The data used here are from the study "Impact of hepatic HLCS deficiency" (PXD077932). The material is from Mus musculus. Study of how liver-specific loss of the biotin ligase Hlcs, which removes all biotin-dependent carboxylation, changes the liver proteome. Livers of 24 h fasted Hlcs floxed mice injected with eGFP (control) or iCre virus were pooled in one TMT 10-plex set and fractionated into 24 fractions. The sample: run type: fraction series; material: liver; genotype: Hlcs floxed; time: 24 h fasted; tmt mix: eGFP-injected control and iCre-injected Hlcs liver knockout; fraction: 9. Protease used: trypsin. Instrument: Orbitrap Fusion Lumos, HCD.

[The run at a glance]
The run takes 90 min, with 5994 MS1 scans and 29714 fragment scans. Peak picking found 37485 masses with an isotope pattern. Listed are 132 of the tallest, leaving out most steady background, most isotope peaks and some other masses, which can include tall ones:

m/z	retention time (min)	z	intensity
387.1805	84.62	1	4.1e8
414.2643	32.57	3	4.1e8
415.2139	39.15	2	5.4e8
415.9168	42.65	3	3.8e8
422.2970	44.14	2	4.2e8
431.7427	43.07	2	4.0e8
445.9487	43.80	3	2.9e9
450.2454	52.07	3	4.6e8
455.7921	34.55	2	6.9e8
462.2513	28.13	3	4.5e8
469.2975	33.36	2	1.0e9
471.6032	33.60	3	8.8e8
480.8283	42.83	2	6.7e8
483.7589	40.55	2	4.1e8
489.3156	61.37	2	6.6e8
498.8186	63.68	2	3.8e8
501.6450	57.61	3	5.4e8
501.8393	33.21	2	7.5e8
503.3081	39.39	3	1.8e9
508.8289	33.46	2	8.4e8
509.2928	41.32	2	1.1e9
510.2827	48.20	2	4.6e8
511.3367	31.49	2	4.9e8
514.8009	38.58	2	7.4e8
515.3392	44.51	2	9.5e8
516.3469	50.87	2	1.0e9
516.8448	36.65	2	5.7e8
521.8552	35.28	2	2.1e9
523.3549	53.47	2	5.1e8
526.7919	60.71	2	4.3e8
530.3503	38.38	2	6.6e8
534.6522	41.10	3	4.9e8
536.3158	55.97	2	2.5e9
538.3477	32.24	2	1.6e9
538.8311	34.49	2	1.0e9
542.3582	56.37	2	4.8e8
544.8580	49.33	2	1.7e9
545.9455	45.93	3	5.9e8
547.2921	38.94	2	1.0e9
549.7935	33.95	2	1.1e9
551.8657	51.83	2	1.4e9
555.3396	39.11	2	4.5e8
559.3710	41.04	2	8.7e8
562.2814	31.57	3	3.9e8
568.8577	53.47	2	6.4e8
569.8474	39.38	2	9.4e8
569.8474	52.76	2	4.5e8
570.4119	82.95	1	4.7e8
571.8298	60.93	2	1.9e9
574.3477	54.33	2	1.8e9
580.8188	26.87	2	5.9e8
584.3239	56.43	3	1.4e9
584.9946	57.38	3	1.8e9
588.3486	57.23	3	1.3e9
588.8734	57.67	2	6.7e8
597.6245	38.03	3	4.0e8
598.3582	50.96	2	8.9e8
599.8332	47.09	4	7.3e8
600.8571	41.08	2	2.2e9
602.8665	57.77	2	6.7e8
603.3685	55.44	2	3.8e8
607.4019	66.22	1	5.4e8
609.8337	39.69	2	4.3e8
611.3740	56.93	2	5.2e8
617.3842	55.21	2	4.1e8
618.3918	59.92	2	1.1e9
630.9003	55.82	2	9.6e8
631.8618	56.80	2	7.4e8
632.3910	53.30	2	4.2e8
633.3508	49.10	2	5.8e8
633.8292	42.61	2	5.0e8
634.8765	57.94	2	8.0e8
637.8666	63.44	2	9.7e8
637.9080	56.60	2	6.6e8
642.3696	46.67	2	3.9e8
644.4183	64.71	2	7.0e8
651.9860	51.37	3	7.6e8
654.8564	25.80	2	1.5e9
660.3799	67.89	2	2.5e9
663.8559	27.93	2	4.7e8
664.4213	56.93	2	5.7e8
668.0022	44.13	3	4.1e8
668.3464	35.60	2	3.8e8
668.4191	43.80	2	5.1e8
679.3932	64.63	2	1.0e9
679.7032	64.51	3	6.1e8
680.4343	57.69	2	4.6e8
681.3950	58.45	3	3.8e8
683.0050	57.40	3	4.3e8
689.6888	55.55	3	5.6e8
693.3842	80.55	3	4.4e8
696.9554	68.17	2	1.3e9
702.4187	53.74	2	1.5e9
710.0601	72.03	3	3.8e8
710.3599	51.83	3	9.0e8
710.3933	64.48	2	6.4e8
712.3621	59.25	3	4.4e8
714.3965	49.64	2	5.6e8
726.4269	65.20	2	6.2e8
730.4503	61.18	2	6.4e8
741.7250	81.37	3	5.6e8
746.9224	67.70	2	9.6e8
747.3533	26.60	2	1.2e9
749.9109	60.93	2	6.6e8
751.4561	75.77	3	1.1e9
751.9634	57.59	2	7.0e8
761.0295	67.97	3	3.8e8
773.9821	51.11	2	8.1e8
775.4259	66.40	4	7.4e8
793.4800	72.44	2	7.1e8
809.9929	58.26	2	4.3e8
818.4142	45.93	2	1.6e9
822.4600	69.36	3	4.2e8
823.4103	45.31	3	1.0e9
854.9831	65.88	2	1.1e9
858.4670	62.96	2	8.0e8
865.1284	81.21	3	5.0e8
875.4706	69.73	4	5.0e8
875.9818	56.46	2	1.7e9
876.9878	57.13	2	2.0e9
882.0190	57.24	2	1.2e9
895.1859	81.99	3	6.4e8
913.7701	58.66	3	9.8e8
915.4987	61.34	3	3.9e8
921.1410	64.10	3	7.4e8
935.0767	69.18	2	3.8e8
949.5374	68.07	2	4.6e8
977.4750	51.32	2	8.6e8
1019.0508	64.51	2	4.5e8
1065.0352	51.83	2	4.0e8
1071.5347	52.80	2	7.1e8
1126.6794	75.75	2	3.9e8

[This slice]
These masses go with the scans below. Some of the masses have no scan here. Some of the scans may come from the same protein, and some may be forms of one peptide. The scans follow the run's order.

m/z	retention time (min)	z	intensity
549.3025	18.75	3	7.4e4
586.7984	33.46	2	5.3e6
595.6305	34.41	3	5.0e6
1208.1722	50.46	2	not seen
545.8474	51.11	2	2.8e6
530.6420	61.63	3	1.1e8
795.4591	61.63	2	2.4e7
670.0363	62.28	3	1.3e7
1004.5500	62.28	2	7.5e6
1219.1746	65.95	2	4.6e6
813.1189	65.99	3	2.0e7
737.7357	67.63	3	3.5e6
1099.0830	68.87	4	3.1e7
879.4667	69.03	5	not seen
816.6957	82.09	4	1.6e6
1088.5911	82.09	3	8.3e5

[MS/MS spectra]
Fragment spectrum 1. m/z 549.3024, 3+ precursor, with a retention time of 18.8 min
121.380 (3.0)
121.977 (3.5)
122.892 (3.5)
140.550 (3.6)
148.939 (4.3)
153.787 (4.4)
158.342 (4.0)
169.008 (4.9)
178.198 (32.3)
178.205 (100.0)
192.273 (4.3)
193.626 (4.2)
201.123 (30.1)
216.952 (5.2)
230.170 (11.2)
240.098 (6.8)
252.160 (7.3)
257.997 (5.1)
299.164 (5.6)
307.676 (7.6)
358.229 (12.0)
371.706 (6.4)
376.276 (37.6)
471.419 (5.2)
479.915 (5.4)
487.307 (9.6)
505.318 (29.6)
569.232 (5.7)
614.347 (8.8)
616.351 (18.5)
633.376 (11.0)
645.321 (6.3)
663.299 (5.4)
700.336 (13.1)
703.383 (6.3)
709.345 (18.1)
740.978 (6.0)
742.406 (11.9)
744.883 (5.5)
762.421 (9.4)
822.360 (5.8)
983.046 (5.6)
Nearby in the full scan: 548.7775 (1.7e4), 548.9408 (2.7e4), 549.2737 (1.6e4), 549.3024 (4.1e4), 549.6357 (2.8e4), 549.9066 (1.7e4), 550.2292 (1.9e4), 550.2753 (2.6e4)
Proposed sequence: [+229.1629]-QQQQAAEQEK[+229.1629]
ID confidence: 99%
Fragment annotation: 376.276 -> y1+ | 505.318 -> y2+ | 633.376 -> y3+ | 762.421 -> y4+ | 358.229 -> b1+ | 614.347 -> b3+ | 742.406 -> b4+ | 487.307 -> y2-H2O+ | 616.351 -> y3-NH3+ | 230.170 -> intact tag

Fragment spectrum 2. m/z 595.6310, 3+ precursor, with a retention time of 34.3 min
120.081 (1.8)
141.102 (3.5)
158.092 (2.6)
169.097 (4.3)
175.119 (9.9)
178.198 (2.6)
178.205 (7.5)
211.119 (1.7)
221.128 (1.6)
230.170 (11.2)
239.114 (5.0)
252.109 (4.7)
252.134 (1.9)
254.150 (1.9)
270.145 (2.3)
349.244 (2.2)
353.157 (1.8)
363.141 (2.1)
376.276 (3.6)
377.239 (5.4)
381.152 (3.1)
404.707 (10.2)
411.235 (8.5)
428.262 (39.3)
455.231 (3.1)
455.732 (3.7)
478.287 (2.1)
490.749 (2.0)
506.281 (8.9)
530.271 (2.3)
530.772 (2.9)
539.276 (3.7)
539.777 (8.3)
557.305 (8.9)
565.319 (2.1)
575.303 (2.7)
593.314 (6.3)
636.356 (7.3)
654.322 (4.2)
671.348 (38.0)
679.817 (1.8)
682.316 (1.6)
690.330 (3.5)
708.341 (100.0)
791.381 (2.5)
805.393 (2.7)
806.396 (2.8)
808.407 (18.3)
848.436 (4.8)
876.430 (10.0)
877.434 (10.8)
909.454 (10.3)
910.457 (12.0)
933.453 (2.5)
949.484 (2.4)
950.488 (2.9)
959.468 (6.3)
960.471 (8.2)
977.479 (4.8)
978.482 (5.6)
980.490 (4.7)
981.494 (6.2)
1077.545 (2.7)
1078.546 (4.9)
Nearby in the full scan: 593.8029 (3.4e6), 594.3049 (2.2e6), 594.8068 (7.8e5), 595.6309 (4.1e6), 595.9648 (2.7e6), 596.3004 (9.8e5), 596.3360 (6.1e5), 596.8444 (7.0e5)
Proposed sequence: [+229.1629]-FESDPATHNEPGVR
ID confidence: 99%
Fragment annotation: 175.119 -> y1+ | 428.262 -> y4+ | 557.305 -> y5+ | 671.348 -> y6+ | 808.407 -> y7+ | 404.707 -> y7++ | 909.454 -> y8+ | 455.231 -> y8++ | 980.490 -> y9+ | 490.749 -> y9++ | 1077.545 -> y10+ | 539.276 -> y10++ | 377.239 -> b1+ | 506.281 -> b2+ | 593.314 -> b3+ | 708.341 -> b4+ | 805.393 -> b5+ | 876.430 -> b6+ | 977.479 -> b7+ | 158.092 -> y1-NH3+ | 411.235 -> y4-NH3+ | 654.322 -> y6-NH3+ | 791.381 -> y7-NH3+ | 530.271 -> y10-H2O++ | 575.303 -> b3-H2O+ | 690.330 -> b4-H2O+ | 959.468 -> b7-H2O+ | 349.244 -> a1+ | 478.287 -> a2+ | 565.319 -> a3+ | 848.436 -> a6+ | 949.484 -> a7+ | 141.102 -> int PA-CO | 169.097 -> int PA | 211.119 -> int TH-CO | 239.114 -> int TH | 252.109 -> int HN | 252.134 -> int PAT-H2O | 254.150 -> int PGV | 270.145 -> int PAT | 353.157 -> int THN | 363.141 -> int HNE-H2O | 381.152 -> int HNE | 120.081 -> imm F | 230.170 -> intact tag | 530.772 -> y10-H2O++ M+1 | 877.434 -> b6+ M+1 | 978.482 -> b7+ M+1

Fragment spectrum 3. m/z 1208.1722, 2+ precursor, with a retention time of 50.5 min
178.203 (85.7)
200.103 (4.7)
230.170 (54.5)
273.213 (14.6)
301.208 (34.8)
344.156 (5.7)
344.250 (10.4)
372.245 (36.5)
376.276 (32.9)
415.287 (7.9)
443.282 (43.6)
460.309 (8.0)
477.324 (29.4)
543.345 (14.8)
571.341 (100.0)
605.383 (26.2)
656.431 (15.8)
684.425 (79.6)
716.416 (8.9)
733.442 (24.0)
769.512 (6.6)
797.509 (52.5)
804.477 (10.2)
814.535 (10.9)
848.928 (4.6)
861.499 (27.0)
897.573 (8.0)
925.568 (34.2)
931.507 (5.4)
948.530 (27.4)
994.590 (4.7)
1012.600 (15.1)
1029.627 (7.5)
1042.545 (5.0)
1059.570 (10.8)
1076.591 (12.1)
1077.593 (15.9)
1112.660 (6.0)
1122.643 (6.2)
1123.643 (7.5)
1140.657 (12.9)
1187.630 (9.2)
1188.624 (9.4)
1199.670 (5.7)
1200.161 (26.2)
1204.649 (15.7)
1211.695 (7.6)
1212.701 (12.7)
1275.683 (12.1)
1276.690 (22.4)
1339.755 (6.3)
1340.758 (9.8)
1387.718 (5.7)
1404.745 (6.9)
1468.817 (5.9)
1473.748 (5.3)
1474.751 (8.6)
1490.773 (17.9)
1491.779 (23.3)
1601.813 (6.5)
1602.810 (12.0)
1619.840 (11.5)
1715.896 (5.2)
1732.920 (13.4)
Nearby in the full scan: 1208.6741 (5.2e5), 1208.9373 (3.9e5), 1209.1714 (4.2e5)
Proposed sequence: [+229.1629]-AAAQLLQSQAQQSGAQQTK[+229.1629]
ID confidence: 99%
Fragment annotation: 376.276 -> y1+ | 477.324 -> y2+ | 605.383 -> y3+ | 733.442 -> y4+ | 804.477 -> y5+ | 861.499 -> y6+ | 948.530 -> y7+ | 1076.591 -> y8+ | 1204.649 -> y9+ | 1275.683 -> y10+ | 1490.773 -> y12+ | 301.208 -> b1+ | 372.245 -> b2+ | 443.282 -> b3+ | 571.341 -> b4+ | 684.425 -> b5+ | 797.509 -> b6+ | 925.568 -> b7+ | 1012.600 -> b8+ | 1140.657 -> b9+ | 1211.695 -> b10+ | 1339.755 -> b11+ | 716.416 -> y4-NH3+ | 931.507 -> y7-NH3+ | 1059.570 -> y8-NH3+ | 1187.630 -> y9-NH3+ | 1473.748 -> y12-NH3+ | 1601.813 -> y13-NH3+ | 994.590 -> b8-H2O+ | 1122.643 -> b9-H2O+ | 273.213 -> a1+ | 344.250 -> a2+ | 415.287 -> a3+ | 543.345 -> a4+ | 656.431 -> a5+ | 769.512 -> a6+ | 897.573 -> a7+ | 1112.660 -> a9+ | 1199.670 -> prec-NH3++ | 200.103 -> int AQ | 344.156 -> int QSQ | 230.170 -> intact tag | 1077.593 -> y8+ M+1 | 1123.643 -> b9-H2O+ M+1 | 1188.624 -> y9-NH3+ M+1 | 1340.758 -> b11+ M+1 | 1474.751 -> y12-NH3+ M+1 | 1491.779 -> y12+ M+1 | 1602.810 -> y13-NH3+ M+1

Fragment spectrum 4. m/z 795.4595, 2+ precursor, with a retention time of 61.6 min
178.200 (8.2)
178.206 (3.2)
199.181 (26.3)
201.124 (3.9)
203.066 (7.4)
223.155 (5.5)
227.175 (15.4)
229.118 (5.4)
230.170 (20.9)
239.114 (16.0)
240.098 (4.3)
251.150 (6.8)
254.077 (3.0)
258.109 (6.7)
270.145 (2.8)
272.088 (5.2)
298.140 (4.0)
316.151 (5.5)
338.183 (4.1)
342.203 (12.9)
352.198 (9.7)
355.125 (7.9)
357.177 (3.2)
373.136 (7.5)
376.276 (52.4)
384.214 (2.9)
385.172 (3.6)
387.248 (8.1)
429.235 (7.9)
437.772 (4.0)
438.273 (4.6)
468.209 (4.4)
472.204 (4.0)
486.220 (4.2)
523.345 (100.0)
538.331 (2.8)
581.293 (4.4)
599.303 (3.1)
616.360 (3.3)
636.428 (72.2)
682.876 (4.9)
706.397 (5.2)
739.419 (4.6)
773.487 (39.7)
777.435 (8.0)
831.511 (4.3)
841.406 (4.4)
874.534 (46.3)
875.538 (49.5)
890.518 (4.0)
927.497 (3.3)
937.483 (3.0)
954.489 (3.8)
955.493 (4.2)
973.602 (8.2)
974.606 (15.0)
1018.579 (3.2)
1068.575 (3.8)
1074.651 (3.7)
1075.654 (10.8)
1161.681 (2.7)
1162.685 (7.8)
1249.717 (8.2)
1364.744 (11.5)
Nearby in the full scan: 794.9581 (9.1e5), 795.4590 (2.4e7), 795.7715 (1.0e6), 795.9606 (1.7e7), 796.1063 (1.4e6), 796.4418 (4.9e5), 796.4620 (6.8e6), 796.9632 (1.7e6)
Proposed sequence: LLDSSTVTHLFK[+229.1629]
ID confidence: 99%
Fragment annotation: 376.276 -> y1+ | 523.345 -> y2+ | 636.428 -> y3+ | 773.487 -> y4+ | 874.534 -> y5+ | 973.602 -> y6+ | 1074.651 -> y7+ | 1161.681 -> y8+ | 227.175 -> b2+ | 342.203 -> b3+ | 429.235 -> b4+ | 954.489 -> b9+ | 599.303 -> b6-H2O+ | 199.181 -> a2+ | 201.124 -> int TV | 203.066 -> int DS | 223.155 -> int HL-CO | 229.118 -> int LD | 239.114 -> int TH | 251.150 -> int HL | 298.140 -> int LDS-H2O | 316.151 -> int LDS | 338.183 -> int VTH | 352.198 -> int THL | 230.170 -> intact tag | 875.538 -> y5+ M+1 | 955.493 -> b9+ M+1

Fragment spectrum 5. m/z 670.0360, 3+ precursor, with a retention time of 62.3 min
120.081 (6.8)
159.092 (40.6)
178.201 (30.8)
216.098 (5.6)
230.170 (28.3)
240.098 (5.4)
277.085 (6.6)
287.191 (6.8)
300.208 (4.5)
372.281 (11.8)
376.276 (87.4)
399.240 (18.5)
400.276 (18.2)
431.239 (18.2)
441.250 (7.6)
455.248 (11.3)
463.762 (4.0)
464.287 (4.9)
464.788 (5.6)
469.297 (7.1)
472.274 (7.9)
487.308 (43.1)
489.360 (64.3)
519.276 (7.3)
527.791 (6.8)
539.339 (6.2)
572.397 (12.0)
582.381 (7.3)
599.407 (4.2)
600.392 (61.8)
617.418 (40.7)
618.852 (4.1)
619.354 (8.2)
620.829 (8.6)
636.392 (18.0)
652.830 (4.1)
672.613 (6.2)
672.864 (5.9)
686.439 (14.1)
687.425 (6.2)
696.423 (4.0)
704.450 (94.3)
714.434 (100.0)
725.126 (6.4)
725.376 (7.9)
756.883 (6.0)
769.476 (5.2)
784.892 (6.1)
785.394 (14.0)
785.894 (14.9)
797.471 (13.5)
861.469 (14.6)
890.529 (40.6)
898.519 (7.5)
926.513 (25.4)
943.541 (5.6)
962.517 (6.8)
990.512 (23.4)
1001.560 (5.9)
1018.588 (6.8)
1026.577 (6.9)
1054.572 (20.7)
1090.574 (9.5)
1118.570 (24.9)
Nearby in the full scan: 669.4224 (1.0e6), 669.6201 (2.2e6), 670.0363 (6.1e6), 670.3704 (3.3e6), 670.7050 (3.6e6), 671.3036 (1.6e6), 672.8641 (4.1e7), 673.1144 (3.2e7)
Proposed sequence: [+229.1629]-GISLNM[+15.9949]EQWSQLK[+229.1629]
ID confidence: 99%
Fragment annotation: 376.276 -> y1+ | 489.360 -> y2+ | 617.418 -> y3+ | 704.450 -> y4+ | 890.529 -> y5+ | 1018.588 -> y6+ | 287.191 -> b1+ | 400.276 -> b2+ | 487.308 -> b3+ | 600.392 -> b4+ | 714.434 -> b5+ | 861.469 -> b6+ | 990.512 -> b7+ | 1118.570 -> b8+ | 599.407 -> y3-H2O+ | 686.439 -> y4-H2O+ | 687.425 -> y4-NH3+ | 1001.560 -> y6-NH3+ | 469.297 -> b3-H2O+ | 582.381 -> b4-H2O+ | 696.423 -> b5-H2O+ | 797.471 -> b6-CH4SO+ | 926.513 -> b7-CH4SO+ | 1054.572 -> b8-CH4SO+ | 372.281 -> a2+ | 572.397 -> a4+ | 962.517 -> a7+ | 1090.574 -> a8+ | 216.098 -> int SQ | 277.085 -> int M[+15.9949]E | 159.092 -> imm W | 230.170 -> intact tag

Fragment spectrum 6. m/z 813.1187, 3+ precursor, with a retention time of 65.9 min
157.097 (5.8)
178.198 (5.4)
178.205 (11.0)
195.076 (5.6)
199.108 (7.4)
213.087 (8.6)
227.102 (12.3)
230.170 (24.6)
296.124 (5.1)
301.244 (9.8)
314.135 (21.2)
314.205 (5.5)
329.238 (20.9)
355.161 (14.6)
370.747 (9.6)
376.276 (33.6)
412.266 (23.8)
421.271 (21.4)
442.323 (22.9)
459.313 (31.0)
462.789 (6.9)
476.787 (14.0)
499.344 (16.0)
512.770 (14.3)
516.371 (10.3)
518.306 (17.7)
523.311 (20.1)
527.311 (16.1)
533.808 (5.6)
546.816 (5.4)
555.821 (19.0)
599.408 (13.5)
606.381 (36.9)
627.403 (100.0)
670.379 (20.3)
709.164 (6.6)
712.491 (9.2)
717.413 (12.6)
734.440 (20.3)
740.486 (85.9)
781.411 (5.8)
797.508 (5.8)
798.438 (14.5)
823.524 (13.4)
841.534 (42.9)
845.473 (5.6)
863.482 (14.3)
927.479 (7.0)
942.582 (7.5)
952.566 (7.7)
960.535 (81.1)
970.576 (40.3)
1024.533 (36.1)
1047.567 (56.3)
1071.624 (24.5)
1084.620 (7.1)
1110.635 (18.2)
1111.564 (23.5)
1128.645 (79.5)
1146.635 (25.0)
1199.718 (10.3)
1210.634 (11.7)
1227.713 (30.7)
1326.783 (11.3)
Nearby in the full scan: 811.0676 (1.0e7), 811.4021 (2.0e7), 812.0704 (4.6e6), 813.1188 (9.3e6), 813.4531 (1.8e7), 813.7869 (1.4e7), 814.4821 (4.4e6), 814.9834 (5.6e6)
Proposed sequence: [+229.1629]-VLGQLTETGVVSPEQFM[+15.9949]K[+229.1629]
ID confidence: 99%
Fragment annotation: 376.276 -> y1+ | 523.311 -> y2+ | 670.379 -> y3+ | 798.438 -> y4+ | 927.479 -> y5+ | 1024.533 -> y6+ | 512.770 -> y6++ | 1111.564 -> y7+ | 1210.634 -> y8+ | 329.238 -> b1+ | 442.323 -> b2+ | 499.344 -> b3+ | 627.403 -> b4+ | 740.486 -> b5+ | 841.534 -> b6+ | 970.576 -> b7+ | 1071.624 -> b8+ | 1128.645 -> b9+ | 1227.713 -> b10+ | 1326.783 -> b11+ | 459.313 -> y2-CH4SO+ | 606.381 -> y3-CH4SO+ | 734.440 -> y4-CH4SO+ | 781.411 -> y4-NH3+ | 863.482 -> y5-CH4SO+ | 960.535 -> y6-CH4SO+ | 1047.567 -> y7-CH4SO+ | 1146.635 -> y8-CH4SO+ | 823.524 -> b6-H2O+ | 952.566 -> b7-H2O+ | 1110.635 -> b9-H2O+ | 301.244 -> a1+ | 599.408 -> a4+ | 712.491 -> a5+ | 942.582 -> a7+ | 1199.718 -> a10+ | 157.097 -> int GV | 199.108 -> int PE-CO | 227.102 -> int PE | 296.124 -> int SPE-H2O | 314.135 -> int SPE | 355.161 -> int PEQ | 230.170 -> intact tag

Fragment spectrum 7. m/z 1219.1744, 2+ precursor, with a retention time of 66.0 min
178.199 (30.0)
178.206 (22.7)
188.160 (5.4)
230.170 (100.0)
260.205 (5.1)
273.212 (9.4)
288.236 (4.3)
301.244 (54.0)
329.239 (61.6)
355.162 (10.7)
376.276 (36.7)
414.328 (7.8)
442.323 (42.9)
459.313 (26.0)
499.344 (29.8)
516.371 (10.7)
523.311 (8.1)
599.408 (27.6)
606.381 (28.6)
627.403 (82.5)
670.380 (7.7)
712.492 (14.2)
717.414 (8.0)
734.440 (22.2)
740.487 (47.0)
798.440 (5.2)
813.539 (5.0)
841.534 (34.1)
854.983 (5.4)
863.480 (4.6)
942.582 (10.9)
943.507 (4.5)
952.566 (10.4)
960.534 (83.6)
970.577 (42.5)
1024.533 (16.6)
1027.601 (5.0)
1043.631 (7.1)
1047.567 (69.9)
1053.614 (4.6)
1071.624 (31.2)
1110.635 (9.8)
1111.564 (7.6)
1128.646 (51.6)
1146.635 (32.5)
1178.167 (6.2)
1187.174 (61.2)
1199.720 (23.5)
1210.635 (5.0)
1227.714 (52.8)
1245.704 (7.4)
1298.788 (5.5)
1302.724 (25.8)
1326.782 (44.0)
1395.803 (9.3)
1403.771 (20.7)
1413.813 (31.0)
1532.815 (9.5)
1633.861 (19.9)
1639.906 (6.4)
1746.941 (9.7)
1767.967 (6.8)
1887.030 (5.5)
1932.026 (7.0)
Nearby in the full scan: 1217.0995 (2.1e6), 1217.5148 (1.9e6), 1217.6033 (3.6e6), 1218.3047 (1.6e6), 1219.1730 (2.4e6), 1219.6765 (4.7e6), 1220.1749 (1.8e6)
Same neutral mass as scan 6, at another charge and at about the same time. Recurring here: scan 6's b11+, y1+, y2+, y3+, y4+, y6+, y7+ and y8+.
Proposed sequence: [+229.1629]-VLGQLTETGVVSPEQFM[+15.9949]K[+229.1629]
ID confidence: 99%
Fragment annotation: 376.276 -> y1+ | 523.311 -> y2+ | 670.380 -> y3+ | 798.440 -> y4+ | 1024.533 -> y6+ | 1111.564 -> y7+ | 1210.635 -> y8+ | 329.239 -> b1+ | 442.323 -> b2+ | 499.344 -> b3+ | 627.403 -> b4+ | 740.487 -> b5+ | 841.534 -> b6+ | 970.577 -> b7+ | 1071.624 -> b8+ | 1128.646 -> b9+ | 1227.714 -> b10+ | 1326.782 -> b11+ | 1413.813 -> b12+ | 1639.906 -> b14+ | 1767.967 -> b15+ | 459.313 -> y2-CH4SO+ | 606.381 -> y3-CH4SO+ | 734.440 -> y4-CH4SO+ | 863.480 -> y5-CH4SO+ | 960.534 -> y6-CH4SO+ | 1047.567 -> y7-CH4SO+ | 1146.635 -> y8-CH4SO+ | 1245.704 -> y9-CH4SO+ | 1302.724 -> y10-CH4SO+ | 1403.771 -> y11-CH4SO+ | 1532.815 -> y12-CH4SO+ | 1633.861 -> y13-CH4SO+ | 1746.941 -> y14-CH4SO+ | 1932.026 -> y16-CH4SO+ | 952.566 -> b7-H2O+ | 1053.614 -> b8-H2O+ | 1110.635 -> b9-H2O+ | 1395.803 -> b12-H2O+ | 301.244 -> a1+ | 414.328 -> a2+ | 599.408 -> a4+ | 712.492 -> a5+ | 813.539 -> a6+ | 942.582 -> a7+ | 1043.631 -> a8+ | 1199.720 -> a10+ | 1298.788 -> a11+ | 1187.174 -> prec-CH4SO++ | 355.162 -> int PEQ | 230.170 -> intact tag

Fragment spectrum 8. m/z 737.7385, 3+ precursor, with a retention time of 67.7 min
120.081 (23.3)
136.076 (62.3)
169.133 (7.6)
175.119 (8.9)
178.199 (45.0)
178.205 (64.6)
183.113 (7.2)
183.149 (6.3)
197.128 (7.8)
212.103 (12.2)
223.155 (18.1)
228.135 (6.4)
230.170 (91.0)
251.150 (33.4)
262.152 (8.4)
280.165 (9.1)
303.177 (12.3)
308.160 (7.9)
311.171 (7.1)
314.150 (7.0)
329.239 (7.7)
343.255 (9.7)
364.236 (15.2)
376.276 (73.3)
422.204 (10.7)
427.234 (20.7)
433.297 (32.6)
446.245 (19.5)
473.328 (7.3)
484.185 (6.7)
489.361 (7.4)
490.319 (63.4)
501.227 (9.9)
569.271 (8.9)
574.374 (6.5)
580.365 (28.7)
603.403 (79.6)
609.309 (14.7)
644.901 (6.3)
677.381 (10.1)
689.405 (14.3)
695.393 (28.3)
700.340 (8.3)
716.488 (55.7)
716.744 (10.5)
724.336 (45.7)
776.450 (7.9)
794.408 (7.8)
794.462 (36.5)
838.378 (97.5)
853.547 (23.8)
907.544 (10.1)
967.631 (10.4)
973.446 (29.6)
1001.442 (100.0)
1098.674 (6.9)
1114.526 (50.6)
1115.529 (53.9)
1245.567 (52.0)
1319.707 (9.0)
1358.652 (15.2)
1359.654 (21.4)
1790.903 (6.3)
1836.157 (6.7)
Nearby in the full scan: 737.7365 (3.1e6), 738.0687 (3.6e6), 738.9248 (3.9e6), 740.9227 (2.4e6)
Proposed sequence: [+229.1629]-TDYDNYIMIHLINK[+229.1629]
ID confidence: 90%
Fragment annotation: 376.276 -> y1+ | 490.319 -> y2+ | 603.403 -> y3+ | 716.488 -> y4+ | 853.547 -> y5+ | 446.245 -> b2+ | 609.309 -> b3+ | 724.336 -> b4+ | 838.378 -> b5+ | 1001.442 -> b6+ | 1114.526 -> b7+ | 1245.567 -> b8+ | 1358.652 -> b9+ | 973.446 -> a6+ | 223.155 -> int IH-CO | 228.135 -> int IN | 251.150 -> int IH | 364.236 -> int IHL | 136.076 -> imm Y | 230.170 -> intact tag | 1115.529 -> b7+ M+1 | 1359.654 -> b9+ M+1

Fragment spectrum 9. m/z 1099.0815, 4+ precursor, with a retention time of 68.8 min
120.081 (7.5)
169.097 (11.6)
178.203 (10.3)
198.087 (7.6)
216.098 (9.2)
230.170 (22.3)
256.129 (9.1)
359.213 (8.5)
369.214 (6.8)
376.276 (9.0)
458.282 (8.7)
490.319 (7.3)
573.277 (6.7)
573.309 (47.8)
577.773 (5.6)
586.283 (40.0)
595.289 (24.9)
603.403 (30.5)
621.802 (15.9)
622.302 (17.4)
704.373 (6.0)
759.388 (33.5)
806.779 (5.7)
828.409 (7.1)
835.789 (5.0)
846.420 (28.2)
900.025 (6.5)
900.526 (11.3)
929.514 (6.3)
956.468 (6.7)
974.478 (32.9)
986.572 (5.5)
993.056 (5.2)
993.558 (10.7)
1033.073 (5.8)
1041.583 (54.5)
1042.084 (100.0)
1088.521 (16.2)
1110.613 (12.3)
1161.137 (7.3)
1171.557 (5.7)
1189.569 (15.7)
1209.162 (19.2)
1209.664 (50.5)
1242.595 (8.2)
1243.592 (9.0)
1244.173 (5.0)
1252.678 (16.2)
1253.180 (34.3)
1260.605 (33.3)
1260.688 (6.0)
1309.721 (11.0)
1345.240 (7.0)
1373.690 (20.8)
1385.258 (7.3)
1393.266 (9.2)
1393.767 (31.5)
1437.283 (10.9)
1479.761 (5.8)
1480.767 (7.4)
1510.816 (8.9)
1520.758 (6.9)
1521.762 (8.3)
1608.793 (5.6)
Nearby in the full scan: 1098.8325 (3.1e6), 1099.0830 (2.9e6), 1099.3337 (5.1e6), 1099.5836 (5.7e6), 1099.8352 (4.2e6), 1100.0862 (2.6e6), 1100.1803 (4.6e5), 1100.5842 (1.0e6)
Proposed sequence: unidentified

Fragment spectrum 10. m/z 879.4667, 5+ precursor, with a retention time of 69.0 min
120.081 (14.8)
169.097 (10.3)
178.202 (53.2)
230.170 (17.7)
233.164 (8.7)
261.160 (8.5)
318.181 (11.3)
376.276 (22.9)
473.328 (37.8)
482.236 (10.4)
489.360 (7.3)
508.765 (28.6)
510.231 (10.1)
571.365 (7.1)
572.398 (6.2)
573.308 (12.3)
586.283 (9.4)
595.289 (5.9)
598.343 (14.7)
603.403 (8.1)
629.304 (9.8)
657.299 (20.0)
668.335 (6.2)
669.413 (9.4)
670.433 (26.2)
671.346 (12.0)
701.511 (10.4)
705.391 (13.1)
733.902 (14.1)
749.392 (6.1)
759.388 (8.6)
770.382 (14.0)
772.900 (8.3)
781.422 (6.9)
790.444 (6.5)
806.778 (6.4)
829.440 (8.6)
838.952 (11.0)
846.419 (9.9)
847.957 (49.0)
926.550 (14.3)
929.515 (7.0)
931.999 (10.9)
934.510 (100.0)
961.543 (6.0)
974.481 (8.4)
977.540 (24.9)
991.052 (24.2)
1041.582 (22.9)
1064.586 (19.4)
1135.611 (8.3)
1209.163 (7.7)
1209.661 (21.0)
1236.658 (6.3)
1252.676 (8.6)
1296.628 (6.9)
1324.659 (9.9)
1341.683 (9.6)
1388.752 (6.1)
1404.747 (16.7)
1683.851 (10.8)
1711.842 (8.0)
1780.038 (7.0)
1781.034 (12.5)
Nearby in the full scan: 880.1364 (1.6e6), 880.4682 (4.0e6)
Proposed sequence: [+229.1629]-EVDWSQNTAIFSPAISPTHPGEGLVLRPLC[+57.0215]TADLNK[+229.1629] selected as M+1
ID confidence: 90%
Fragment annotation: 376.276 -> y1+ | 603.403 -> y3+ | 1041.582 -> y17++ | 1209.163 -> y20++ | 1252.676 -> y21++ | 573.308 -> b3+ | 759.388 -> b4+ | 846.419 -> b5+ | 974.481 -> b6+ | 1781.034 -> y14-H2O+ | 120.081 -> imm F | 230.170 -> intact tag | 1209.661 -> y20++ M+1

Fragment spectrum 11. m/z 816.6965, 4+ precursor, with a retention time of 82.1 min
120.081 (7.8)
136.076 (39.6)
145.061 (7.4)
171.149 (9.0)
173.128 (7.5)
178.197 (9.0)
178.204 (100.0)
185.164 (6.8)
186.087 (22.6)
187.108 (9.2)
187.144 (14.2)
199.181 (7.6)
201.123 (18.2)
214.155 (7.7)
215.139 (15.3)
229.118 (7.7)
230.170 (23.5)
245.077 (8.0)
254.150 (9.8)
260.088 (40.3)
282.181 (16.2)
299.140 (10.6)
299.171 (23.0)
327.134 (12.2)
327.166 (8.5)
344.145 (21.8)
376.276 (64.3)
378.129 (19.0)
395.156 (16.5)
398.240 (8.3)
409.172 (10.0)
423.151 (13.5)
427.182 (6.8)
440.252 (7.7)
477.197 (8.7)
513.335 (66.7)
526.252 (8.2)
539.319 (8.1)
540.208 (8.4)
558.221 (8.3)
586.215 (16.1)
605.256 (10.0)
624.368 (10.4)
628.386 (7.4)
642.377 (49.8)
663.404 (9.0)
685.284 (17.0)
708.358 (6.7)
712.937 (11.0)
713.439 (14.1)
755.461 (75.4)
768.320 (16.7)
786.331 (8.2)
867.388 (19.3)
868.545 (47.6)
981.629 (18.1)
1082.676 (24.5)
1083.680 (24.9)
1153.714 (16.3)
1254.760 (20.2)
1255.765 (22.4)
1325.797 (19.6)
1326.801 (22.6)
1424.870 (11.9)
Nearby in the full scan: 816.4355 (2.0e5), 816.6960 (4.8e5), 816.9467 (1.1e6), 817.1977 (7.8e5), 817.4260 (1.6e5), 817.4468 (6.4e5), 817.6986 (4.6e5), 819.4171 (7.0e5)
Proposed sequence: SGDYYVTVVEDVTLGQIVATATLIIEHK[+229.1629]
ID confidence: 99%
Fragment annotation: 376.276 -> y1+ | 513.335 -> y2+ | 642.377 -> y3+ | 755.461 -> y4+ | 868.545 -> y5+ | 981.629 -> y6+ | 1082.676 -> y7+ | 1153.714 -> y8+ | 1254.760 -> y9+ | 1325.797 -> y10+ | 663.404 -> y10++ | 1424.870 -> y11+ | 712.937 -> y11++ | 145.061 -> b2+ | 260.088 -> b3+ | 423.151 -> b4+ | 586.215 -> b5+ | 685.284 -> b6+ | 786.331 -> b7+ | 624.368 -> y3-H2O+ | 768.320 -> b7-H2O+ | 867.388 -> b8-H2O+ | 395.156 -> a4+ | 558.221 -> a5+ | 173.128 -> int VT-CO | 186.087 -> int GQ | 187.144 -> int TL-CO | 201.123 -> int VT | 215.139 -> int TL | 229.118 -> int VE | 245.077 -> int ED | 299.140 -> int YY-CO | 299.171 -> int LGQ | 327.134 -> int YY | 344.145 -> int VED | 398.240 -> int GQIV | 136.076 -> imm Y | 230.170 -> intact tag | 713.439 -> y11++ M+1 | 1083.680 -> y7+ M+1 | 1255.765 -> y9+ M+1 | 1326.801 -> y10+ M+1

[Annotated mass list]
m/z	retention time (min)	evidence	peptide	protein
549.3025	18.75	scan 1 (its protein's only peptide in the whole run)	[+229.1629]-QQQQAAEQEK[+229.1629]	Tp53bp2 (rests on one peptide)
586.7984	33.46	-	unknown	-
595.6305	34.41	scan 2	[+229.1629]-FESDPATHNEPGVR	Septin11
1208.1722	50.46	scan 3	[+229.1629]-AAAQLLQSQAQQSGAQQTK[+229.1629]	Septin11
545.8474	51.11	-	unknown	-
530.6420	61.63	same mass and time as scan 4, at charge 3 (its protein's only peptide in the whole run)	LLDSSTVTHLFK[+229.1629]	Psma6 (rests on one peptide)
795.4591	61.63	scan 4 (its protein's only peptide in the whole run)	LLDSSTVTHLFK[+229.1629]	Psma6 (rests on one peptide)
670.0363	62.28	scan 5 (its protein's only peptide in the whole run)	[+229.1629]-GISLNM[+15.9949]EQWSQLK[+229.1629]	Sub1 (rests on one peptide)
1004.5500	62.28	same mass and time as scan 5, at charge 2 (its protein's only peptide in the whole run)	[+229.1629]-GISLNM[+15.9949]EQWSQLK[+229.1629]	Sub1 (rests on one peptide)
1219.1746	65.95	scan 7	[+229.1629]-VLGQLTETGVVSPEQFM[+15.9949]K[+229.1629]	Gnpnat1
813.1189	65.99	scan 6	[+229.1629]-VLGQLTETGVVSPEQFM[+15.9949]K[+229.1629]	Gnpnat1
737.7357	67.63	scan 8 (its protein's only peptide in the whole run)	[+229.1629]-TDYDNYIMIHLINK[+229.1629]	Mup3 (or a close relative) (rests on one peptide)
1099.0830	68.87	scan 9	unknown	-
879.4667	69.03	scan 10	[+229.1629]-EVDWSQNTAIFSPAISPTHPGEGLVLRPLC[+57.0215]TADLNK[+229.1629] selected as M+1	Gnpnat1
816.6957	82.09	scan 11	SGDYYVTVVEDVTLGQIVATATLIIEHK[+229.1629]	Gnpnat1
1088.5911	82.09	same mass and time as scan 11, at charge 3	SGDYYVTVVEDVTLGQIVATATLIIEHK[+229.1629]	Gnpnat1

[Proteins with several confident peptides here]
- Scans 2 and 3: 2 peptides of Septin-11 (Septin11, Q8C1B7). These scans cover residues 66-79 and 400-418 of its 431 residues.
- Scans 6, 7, 10 and 11: 3 peptides of Glucosamine 6-phosphate N-acetyltransferase (Gnpnat1, Q9JK38). These scans cover residues 16-51, 56-73 and 81-108 of its 184 residues.